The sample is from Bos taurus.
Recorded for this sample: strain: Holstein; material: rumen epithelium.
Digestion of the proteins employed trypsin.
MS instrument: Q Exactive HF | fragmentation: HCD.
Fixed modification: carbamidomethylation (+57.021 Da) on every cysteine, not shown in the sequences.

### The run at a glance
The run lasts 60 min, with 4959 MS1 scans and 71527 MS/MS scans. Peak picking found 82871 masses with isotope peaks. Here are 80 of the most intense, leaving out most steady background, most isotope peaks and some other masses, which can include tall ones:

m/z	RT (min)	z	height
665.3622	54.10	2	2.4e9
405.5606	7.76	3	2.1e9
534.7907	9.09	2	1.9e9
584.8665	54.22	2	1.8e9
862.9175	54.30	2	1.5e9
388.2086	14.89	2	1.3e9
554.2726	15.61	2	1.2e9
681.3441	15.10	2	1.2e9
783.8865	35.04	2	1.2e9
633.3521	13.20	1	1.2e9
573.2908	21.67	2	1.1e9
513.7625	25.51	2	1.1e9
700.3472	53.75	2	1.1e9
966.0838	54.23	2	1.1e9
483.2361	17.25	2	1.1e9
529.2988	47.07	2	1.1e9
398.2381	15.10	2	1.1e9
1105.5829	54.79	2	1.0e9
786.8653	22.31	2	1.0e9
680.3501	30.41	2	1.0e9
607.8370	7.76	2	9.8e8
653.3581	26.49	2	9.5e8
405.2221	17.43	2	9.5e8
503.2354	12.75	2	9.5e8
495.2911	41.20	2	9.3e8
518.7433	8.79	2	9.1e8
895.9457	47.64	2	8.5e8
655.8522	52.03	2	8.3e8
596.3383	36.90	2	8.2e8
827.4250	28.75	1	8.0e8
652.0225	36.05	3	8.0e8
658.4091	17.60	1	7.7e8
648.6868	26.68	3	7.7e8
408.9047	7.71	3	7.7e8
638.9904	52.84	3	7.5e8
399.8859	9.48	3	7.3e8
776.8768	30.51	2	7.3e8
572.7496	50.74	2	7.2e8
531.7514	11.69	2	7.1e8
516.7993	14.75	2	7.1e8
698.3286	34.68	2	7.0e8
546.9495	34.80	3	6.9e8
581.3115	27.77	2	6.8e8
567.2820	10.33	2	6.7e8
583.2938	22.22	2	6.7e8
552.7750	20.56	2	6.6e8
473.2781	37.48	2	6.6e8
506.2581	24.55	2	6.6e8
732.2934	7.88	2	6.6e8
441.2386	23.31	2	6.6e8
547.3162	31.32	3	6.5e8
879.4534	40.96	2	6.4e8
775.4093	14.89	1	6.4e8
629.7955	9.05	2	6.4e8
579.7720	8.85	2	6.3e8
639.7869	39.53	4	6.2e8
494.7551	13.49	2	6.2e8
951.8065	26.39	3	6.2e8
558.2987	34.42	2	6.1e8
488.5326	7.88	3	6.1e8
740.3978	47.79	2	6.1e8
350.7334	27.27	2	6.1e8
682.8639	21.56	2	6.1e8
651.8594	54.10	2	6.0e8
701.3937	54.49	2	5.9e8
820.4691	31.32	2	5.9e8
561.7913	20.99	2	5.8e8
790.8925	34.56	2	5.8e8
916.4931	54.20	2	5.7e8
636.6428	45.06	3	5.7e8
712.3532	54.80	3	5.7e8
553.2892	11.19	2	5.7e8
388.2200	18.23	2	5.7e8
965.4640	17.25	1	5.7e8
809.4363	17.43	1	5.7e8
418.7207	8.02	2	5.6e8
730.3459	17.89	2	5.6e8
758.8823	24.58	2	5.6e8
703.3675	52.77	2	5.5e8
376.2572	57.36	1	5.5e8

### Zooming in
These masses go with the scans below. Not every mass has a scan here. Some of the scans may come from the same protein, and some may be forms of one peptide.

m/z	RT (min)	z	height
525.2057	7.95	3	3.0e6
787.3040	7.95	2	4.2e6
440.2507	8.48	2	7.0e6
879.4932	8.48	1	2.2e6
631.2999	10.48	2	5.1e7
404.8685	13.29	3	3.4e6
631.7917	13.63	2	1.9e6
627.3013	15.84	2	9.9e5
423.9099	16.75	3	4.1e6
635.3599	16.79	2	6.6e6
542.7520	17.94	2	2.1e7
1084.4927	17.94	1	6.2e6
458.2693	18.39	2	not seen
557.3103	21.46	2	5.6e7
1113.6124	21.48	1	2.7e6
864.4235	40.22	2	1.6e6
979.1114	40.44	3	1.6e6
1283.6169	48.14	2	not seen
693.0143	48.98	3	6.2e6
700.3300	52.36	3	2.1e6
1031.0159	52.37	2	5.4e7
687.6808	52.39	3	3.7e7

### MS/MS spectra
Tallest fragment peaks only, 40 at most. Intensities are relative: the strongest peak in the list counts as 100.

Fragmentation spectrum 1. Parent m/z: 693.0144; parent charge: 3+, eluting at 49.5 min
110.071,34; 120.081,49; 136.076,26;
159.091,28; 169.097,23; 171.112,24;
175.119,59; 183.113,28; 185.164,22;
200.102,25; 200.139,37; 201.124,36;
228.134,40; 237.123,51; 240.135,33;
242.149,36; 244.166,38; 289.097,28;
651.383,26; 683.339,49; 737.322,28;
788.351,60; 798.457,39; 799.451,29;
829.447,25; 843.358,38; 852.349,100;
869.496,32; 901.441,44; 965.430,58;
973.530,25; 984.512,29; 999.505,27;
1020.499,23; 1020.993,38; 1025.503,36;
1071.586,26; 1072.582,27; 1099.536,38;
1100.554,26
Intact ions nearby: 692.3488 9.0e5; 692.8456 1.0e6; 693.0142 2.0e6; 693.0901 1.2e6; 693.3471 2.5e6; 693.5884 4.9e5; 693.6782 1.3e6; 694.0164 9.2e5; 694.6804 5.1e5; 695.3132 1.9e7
Hits:
- LSLQDAVSQGLIDQDM[Oxidation]ATR (probable)
Peak assignments:
- 175.12: y1
- 183.11: b2-H2O
- 201.12: b2
- 737.32: y6
- 788.35: y7-CH4SO
- 852.35: y7
- 965.43: y8
- 999.51: b10

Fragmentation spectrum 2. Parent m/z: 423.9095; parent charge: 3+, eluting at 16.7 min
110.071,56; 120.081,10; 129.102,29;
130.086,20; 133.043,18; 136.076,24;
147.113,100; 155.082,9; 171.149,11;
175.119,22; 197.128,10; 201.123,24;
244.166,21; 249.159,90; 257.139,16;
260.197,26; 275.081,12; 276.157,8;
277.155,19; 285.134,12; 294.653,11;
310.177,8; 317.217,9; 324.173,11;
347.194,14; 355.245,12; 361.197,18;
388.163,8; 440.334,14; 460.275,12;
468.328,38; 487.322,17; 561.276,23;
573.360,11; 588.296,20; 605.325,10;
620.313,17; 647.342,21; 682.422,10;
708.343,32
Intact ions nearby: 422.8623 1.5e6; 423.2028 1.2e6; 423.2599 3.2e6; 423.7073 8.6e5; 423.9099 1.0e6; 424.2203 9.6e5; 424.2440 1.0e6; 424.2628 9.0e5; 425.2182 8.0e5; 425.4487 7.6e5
Hits:
- RVVIVDPETNK (probable)
Peak assignments:
- 120.08: b2-NH3 2+
- 129.10: y1-H2O
- 130.09: y1-NH3
- 147.11: y1
- 294.65: y5 2+
- 355.25: b3
- 440.33: a4
- 468.33: b4
- 588.30: y5
- 682.42: b6

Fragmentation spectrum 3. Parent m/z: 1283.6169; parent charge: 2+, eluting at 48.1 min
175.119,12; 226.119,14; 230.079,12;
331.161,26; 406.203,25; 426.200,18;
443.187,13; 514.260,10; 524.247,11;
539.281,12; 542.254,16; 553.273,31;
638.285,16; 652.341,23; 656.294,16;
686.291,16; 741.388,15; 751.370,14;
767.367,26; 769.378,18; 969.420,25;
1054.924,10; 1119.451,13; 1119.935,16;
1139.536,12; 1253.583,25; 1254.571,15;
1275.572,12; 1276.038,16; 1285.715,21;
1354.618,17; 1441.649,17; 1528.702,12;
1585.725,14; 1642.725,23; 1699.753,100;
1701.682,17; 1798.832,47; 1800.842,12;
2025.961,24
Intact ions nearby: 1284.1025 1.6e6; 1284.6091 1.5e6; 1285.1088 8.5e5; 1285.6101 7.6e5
Hits:
- NGVGGGVGGIVGGGSSTGGGLSDDVFGSSR (secure)
Peak assignments:
- 175.12: y1
- 406.20: y4
- 524.25: b7-NH3
- 553.27: y5
- 638.29: b9-NH3
- 652.34: y6
- 751.37: b10-NH3
- 767.37: y7
- 969.42: y9
- 1139.54: y11
- 1253.58: y13
- 1354.62: y14
- 1441.65: y15
- 1528.70: y16
- 1585.73: y17
- 1642.73: y18
- 1699.75: y19
- 1798.83: y20
- 2025.96: y23

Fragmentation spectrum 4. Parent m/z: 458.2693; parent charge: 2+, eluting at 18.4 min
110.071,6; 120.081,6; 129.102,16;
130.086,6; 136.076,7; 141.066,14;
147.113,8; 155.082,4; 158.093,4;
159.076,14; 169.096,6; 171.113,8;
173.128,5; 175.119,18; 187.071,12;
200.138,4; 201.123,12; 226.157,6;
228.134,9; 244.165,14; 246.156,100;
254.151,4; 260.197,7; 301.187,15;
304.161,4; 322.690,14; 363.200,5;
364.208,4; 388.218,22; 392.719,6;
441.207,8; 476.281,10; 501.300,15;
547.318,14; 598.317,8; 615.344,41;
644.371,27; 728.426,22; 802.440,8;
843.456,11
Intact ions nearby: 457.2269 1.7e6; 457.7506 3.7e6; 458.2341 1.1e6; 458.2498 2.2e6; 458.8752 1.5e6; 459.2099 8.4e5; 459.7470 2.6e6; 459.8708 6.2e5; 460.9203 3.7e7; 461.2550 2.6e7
Hits:
- LGTPALTSR (secure)
Peak assignments:
- 158.09: y1-NH3
- 171.11: b2
- 175.12: y1
- 244.17: a3
- 254.15: b3-H2O
- 322.69: y6 2+
- 363.20: y3
- 364.21: y7-H2O 2+
- 392.72: y8-H2O 2+
- 476.28: y4
- 547.32: y5
- 644.37: y6
- 802.44: y8
Probably co-isolated: ADINISGPK/2 at m/z 457.75, with y1 147.11, b2 187.07, y3 301.19, y4 388.22, y5 501.30, y6 615.34, y7 728.43, y8 843.46

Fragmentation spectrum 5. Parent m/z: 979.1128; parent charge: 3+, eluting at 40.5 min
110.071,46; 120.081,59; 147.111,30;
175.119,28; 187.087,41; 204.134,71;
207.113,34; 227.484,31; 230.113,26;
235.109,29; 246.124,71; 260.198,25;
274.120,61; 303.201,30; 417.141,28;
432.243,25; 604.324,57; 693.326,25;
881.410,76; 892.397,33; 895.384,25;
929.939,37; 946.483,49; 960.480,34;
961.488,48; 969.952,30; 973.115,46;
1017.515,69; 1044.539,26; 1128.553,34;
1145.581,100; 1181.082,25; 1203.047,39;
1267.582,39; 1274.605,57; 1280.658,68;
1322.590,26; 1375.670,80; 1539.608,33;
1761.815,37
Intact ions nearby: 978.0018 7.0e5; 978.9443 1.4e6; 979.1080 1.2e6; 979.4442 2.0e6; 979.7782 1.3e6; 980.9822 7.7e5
Hits:
- FSGDLDDQTCREDLHTLFSNHGEIK with an M+1 precursor (probable)
Peak assignments:
- 110.07: Imm-H
- 120.08: Imm-F
- 147.11: y1
- 207.11: a2
- 235.11: b2
- 260.20: y2
- 274.12: b3-H2O
- 895.38: b15 2+
- 969.95: y16-NH3 2+
- 973.12: p-NH3 3+
- 1044.54: y9
- 1128.55: y10-NH3
- 1145.58: y10
- 1539.61: b13

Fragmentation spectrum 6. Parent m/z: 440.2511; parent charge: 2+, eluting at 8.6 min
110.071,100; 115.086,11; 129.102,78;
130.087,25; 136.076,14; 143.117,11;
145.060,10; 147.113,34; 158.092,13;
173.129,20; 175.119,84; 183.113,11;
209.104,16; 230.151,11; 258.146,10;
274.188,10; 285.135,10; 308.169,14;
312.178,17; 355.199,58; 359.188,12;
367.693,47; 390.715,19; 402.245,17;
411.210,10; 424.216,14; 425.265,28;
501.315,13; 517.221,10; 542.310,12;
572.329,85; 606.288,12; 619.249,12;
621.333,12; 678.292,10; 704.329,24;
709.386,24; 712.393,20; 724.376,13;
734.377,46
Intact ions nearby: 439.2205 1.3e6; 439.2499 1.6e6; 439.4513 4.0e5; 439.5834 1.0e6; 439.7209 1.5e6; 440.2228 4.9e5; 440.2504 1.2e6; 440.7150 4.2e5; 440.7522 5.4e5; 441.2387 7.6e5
Hits:
- VAHFIHR (secure)
Peak assignments:
- 110.07: Imm-H
- 143.12: a2
- 158.09: y1-NH3
- 175.12: y1
- 209.10: int(AH)
- 285.14: int(HF)
- 308.17: b3
- 312.18: y2
- 355.20: y5 2+
- 390.72: y6 2+
- 425.27: y3
- 572.33: y4
- 709.39: y5

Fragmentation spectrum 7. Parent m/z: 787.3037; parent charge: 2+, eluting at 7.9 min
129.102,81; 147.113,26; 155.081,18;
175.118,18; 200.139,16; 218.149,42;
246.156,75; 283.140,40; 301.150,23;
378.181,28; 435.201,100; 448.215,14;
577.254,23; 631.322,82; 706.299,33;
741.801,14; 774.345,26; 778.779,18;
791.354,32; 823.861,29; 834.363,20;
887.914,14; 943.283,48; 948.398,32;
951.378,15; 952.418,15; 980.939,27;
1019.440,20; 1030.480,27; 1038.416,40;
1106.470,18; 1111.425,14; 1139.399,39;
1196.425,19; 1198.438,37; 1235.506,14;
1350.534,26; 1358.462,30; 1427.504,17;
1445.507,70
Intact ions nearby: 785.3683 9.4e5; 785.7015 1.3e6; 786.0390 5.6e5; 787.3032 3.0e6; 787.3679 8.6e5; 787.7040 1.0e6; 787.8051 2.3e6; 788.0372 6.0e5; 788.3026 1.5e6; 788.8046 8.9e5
Hits:
- KSCCSCCPVGCAK (secure)
Peak assignments:
- 129.10: y1-H2O
- 147.11: y1
- 200.14: y2-H2O
- 218.15: y2
- 378.18: y3
- 435.20: y4
- 631.32: y6
- 778.78: p-NH3 2+
- 791.35: y7
- 943.28: b7
- 951.38: y8
- 1038.42: y9
- 1139.40: b9
- 1196.43: b10
- 1198.44: y10
- 1358.46: y11
- 1427.50: b12
- 1445.51: y12
Probably co-isolated: ATQVGEKPAKDESANQEESDAR/3 at m/z 787.37, with y1 175.12, y2 246.16, b3 301.15, y4 448.22, y5 577.25, y6 706.30, y8 948.40, y9 1019.44, y10 1106.47, y11 1235.51, y12 1350.53

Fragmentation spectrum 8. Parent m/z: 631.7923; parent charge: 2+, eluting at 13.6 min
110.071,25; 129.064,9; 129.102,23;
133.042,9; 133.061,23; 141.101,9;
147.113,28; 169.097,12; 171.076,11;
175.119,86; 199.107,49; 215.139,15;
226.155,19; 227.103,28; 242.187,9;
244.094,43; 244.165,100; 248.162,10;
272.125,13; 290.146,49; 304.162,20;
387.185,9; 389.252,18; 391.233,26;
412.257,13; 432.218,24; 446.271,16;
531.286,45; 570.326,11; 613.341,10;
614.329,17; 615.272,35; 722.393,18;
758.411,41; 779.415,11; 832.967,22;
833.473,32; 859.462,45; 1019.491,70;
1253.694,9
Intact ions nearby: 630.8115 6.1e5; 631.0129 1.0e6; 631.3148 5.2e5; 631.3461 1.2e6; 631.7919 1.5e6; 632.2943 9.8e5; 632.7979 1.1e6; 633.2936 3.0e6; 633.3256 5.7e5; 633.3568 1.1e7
Hits:
- N[Deamidated]QCTQVVQER (favoured)
- NQ[Deamidated]CTQVVQER (outside chance)
Peak assignments for the first candidate:
- 133.04: Imm-C(cam)
- 175.12: y1
- 244.09: b2
- 304.16: y2
- 432.22: y3
- 531.29: y4
- 758.41: y6
- 859.46: y7
- 1019.49: y8

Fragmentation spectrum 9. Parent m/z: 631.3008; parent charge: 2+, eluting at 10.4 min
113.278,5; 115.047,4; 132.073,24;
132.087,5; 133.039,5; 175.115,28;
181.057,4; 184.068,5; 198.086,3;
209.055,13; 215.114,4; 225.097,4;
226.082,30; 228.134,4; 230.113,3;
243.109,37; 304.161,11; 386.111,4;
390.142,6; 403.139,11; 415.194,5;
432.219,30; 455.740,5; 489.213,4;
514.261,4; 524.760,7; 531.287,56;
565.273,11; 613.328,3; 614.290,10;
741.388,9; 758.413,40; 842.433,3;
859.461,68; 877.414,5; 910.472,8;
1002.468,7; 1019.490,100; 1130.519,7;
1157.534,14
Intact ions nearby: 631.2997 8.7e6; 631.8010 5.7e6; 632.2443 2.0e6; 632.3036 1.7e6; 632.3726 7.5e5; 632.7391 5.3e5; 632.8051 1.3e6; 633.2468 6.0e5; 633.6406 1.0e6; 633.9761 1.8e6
Hits:
- NQCTQVVQER (secure)
Peak assignments:
- 215.11: a2
- 225.10: b2-H2O
- 226.08: b2-NH3
- 228.13: int(QV)
- 230.11: int(TQ)
- 243.11: b2
- 304.16: y2
- 386.11: b3-NH3
- 390.14: int(QCT)
- 403.14: b3
- 415.19: y3-NH3
- 432.22: y3
- 489.21: int(CTQV)
- 514.26: y4-NH3
- 531.29: y4
- 565.27: y9-H2O 2+
- 613.33: y5-NH3
- 741.39: y6-NH3
- 758.41: y6
- 842.43: y7-NH3
- 859.46: y7
- 1002.47: y8-NH3
- 1019.49: y8
- 1130.52: y9-NH3

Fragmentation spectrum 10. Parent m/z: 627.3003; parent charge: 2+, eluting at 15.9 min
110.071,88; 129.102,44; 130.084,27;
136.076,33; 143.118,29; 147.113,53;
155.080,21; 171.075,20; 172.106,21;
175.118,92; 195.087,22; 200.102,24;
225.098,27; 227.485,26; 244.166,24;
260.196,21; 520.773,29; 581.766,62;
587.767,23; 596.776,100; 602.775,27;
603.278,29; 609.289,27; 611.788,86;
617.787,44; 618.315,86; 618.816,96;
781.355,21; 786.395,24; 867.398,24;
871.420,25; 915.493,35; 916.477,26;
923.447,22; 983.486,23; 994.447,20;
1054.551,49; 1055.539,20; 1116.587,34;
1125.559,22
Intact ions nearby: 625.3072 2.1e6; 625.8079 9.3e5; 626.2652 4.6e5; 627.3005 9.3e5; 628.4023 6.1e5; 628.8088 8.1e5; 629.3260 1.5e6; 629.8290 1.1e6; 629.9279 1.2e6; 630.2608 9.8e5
Hits:
- AMQHAEIYYK (probable)
Peak assignments:
- 110.07: Imm-H
- 129.10: y1-H2O
- 130.08: y1-NH3
- 136.08: Imm-Y
- 147.11: y1
- 781.36: b7
- 786.40: y6
- 923.45: y7

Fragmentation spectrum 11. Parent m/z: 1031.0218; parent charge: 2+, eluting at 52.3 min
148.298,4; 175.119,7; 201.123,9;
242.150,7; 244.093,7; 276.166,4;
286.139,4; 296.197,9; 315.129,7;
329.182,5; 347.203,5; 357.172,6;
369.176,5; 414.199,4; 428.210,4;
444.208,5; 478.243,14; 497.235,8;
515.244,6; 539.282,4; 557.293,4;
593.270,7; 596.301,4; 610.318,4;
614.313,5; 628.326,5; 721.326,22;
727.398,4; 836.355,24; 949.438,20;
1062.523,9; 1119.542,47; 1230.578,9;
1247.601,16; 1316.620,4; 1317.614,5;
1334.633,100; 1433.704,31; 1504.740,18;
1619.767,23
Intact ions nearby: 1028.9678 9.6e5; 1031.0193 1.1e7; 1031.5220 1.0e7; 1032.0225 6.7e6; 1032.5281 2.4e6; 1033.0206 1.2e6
Compared with scan 1, the neutral mass is about 15.99 Da lighter. The peaks in common include that scan's b2 and y1. Moved by the same mass: that scan's y6 to 721.33, y7 to 836.36, y8 to 949.44.
Hits:
- LSLQDAVSQGLIDQDMATR (secure)
Peak assignments:
- 175.12: y1
- 201.12: b2
- 242.15: int(LQ)
- 244.09: int(QD)
- 276.17: y2
- 286.14: int(DAV)
- 296.20: b3-H2O
- 315.13: int(QDA)
- 329.18: int(SLQ)
- 347.20: y3
- 414.20: int(QDAV)
- 428.21: int(LQDA)
- 444.21: int(SLQD)
- 478.24: y4
- 539.28: b5-H2O
- 557.29: b5
- 593.27: y5
- 610.32: b6-H2O
- 628.33: b6
- 721.33: y6
- 727.40: b7
- 836.36: y7
- 949.44: y8
- 1062.52: y9
- 1119.54: y10
- 1230.58: y11-NH3
- 1247.60: y11
- 1316.62: y12-H2O
- 1317.61: y12-NH3
- 1334.63: y12
- 1433.70: y13
- 1504.74: y14
- 1619.77: y15

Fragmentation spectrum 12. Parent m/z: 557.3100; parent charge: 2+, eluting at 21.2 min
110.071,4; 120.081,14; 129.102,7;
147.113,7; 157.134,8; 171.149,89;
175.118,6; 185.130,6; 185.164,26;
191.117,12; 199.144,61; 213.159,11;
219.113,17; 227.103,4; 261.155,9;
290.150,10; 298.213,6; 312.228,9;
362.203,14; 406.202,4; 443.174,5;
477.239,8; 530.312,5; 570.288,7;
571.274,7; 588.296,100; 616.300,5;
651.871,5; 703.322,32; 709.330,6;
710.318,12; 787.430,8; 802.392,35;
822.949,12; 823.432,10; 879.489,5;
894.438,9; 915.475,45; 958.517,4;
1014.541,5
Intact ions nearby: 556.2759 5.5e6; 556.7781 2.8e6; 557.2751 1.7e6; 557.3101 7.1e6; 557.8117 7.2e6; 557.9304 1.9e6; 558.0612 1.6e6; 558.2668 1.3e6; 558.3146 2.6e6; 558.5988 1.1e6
Relative to scan 2, this peptide measures about 156.10 Da lighter. The peaks in common include that scan's y1 and y5. Shifted by that mass: that scan's b3 to 199.14 (b2 here), b4 to 312.23 (b3 here).
Hits:
- VVIVDPETNK (secure)
Peak assignments:
- 129.10: y1-H2O
- 147.11: y1
- 171.15: a2
- 185.16: int(VI-CO)
- 199.14: b2
- 213.16: int(VI)
- 227.10: int(PE)
- 261.16: y2
- 312.23: b3
- 362.20: y3
- 443.17: int(DPET)
- 570.29: y5-H2O
- 571.27: y5-NH3
- 588.30: y5
- 703.32: y6
- 802.39: y7
- 915.48: y8
- 1014.54: y9

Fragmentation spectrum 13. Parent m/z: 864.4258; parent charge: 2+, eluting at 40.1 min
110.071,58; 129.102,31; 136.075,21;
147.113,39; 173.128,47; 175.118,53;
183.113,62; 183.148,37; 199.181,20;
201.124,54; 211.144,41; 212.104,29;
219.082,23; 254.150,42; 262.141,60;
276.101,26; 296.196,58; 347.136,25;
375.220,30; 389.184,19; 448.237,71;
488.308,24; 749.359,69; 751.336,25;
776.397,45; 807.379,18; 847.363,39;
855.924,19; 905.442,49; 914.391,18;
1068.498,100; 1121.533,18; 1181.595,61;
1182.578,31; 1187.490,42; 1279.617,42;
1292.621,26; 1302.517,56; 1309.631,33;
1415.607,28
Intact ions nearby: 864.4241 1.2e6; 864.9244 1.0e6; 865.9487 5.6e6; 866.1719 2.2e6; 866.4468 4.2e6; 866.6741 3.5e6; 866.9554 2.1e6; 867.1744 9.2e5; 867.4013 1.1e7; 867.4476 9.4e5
Hits:
- VTAM[Oxidation]QLYECQLIDK (secure)
Peak assignments:
- 129.10: y1-H2O
- 136.08: Imm-Y
- 147.11: y1
- 173.13: a2
- 183.11: b2-H2O
- 201.12: b2
- 219.08: int(AM[Oxidation])
- 254.15: b3-H2O
- 262.14: y2
- 276.10: int(M[Oxidation]Q)
- 347.14: int(AM[Oxidation]Q)
- 375.22: y3
- 389.18: int(M[Oxidation]QL)
- 488.31: y4
- 776.40: y6
- 905.44: y7
- 1068.50: y8
- 1181.60: y9
- 1292.62: y10-NH3

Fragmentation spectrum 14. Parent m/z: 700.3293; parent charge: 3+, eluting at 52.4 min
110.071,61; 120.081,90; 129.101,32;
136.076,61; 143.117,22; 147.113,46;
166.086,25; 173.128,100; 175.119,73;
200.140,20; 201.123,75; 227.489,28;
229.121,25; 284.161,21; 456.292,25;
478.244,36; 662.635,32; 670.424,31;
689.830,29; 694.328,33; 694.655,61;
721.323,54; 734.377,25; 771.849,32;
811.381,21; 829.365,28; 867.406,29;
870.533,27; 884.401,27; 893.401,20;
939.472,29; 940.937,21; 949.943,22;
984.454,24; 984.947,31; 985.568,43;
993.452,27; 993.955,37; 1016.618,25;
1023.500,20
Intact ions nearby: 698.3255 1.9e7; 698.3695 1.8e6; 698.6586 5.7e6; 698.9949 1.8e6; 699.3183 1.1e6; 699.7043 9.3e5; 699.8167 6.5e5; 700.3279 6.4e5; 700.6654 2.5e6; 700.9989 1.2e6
Hits:
- LSLQDAVSQGLIDQDMATR + a calcium ion in place of two protons (+37.947 Da) (site open) (uncertain)
Peak assignments:
- 173.13: a2
- 175.12: y1
- 201.12: b2
- 478.24: y4
- 662.64: y18 3+
- 694.33: p-H2O 3+
- 694.66: p-NH3 3+
- 721.32: y6
- 771.85: y14 2+
- 829.37: y15 2+
- 893.40: y16 2+
- 940.94: y17-H2O 2+
- 949.94: y17 2+
- 984.45: y18-H2O 2+
- 984.95: y18-NH3 2+
- 993.45: y18 2+
- 993.96: y18 2+ iso1

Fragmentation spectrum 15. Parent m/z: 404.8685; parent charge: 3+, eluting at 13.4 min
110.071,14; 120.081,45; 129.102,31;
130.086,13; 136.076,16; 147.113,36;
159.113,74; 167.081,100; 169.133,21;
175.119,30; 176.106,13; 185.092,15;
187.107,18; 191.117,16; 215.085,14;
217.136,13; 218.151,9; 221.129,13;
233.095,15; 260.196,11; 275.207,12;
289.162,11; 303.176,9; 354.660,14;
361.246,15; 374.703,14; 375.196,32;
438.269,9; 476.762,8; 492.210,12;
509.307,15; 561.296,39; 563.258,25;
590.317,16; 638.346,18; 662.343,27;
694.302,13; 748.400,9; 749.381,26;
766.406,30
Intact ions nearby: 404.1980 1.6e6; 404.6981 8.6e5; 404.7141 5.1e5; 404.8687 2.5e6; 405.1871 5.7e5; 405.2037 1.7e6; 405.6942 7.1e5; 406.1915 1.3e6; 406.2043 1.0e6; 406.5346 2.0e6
Hits:
- EMSVQEAYKK (secure)
Peak assignments:
- 129.10: y1-H2O
- 130.09: y1-NH3
- 136.08: Imm-Y
- 147.11: y1
- 233.10: a2
- 275.21: y2
- 289.16: y7 3+
- 374.70: y6-H2O 2+
- 375.20: y6-NH3 2+
- 438.27: y3
- 476.76: y8 2+
- 492.21: int(QEAY)
- 509.31: y4
- 638.35: y5
- 748.40: y6-H2O
- 749.38: y6-NH3
- 766.41: y6

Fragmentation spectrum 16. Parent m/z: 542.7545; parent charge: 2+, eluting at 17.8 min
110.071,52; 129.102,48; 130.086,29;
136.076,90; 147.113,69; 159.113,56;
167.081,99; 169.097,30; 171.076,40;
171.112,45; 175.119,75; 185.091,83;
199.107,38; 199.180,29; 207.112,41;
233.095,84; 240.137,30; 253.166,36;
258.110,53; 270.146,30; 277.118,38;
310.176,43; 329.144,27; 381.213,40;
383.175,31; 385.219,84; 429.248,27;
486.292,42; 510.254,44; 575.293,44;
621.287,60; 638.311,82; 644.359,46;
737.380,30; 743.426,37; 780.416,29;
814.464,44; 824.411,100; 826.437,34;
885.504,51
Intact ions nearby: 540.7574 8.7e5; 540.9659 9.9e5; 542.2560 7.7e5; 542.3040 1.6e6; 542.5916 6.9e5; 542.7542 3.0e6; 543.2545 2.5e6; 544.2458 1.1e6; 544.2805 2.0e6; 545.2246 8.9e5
Relative to scan 15, the neutral mass is about 128.09 Da lighter. The peaks in common include that scan's y1. Moved by the same mass: scan 15's y3 to 310.18 (y2 here), y4 to 381.21 (y3 here), y5 to 510.25 (y4 here), y6 to 638.31 (y5 here).
Hits:
- EMSVQEAYK (secure)
Peak assignments:
- 129.10: y1-H2O
- 130.09: y1-NH3
- 136.08: Imm-Y
- 147.11: y1
- 233.10: a2
- 310.18: y2
- 329.14: int(QEA)
- 381.21: y3
- 510.25: y4
- 621.29: y5-NH3
- 638.31: y5
- 737.38: y6
- 824.41: y7

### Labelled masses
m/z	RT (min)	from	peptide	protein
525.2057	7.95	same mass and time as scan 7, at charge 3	KSCCSCCPVGCAK	MT2A (or a close relative)
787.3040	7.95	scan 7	KSCCSCCPVGCAK	MT2A (or a close relative)
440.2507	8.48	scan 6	VAHFIHR	SHMT1
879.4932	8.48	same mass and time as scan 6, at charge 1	VAHFIHR	SHMT1
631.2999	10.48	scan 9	NQCTQVVQER	DSP
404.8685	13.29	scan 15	EMSVQEAYKK	DSP
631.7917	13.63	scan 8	N[Deamidated]QCTQVVQER (site uncertain)	DSP
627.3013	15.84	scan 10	AMQHAEIYYK	PBDC1
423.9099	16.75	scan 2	RVVIVDPETNK	DSP
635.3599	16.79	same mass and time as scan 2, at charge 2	RVVIVDPETNK	DSP
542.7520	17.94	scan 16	EMSVQEAYK	DSP
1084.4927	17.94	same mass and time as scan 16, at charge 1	EMSVQEAYK	DSP
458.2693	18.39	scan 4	LGTPALTSR	SHMT1
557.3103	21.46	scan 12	VVIVDPETNK	DSP
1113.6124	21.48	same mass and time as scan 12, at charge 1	VVIVDPETNK	DSP
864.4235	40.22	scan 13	VTAM[Oxidation]QLYECQLIDK	DSP
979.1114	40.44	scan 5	FSGDLDDQTCREDLHTLFSNHGEIK with an M+1 precursor	SSB
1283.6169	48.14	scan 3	NGVGGGVGGIVGGGSSTGGGLSDDVFGSSR	DSP
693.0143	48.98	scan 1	LSLQDAVSQGLIDQDM[Oxidation]ATR	DSP
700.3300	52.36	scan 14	LSLQDAVSQGLIDQDMATR with a calcium ion in place of two protons (+37.947 Da); the site is not settled (only a guess)	DSP, if the peptide is right
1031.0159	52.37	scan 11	LSLQDAVSQGLIDQDMATR	DSP
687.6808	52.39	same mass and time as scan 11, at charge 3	LSLQDAVSQGLIDQDMATR	DSP

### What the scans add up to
- Scans 1, 2, 3, 8, 9, 11, 12, 13, 15 and 16: 8 peptides of Desmoplakin (DSP, E1BKT9). These scans cover residues 1813-1822, 1985-1998, 2475-2495, 2575-2604 and 2687-2705 of its 2889 residues. Scan 14 may belong here too.
- Scans 4 and 6: 2 peptides of Serine hydroxymethyltransferase, cytosolic (SHMT1, Q5E9P9). These scans cover residues 403-411 and 421-427 of its 484 residues.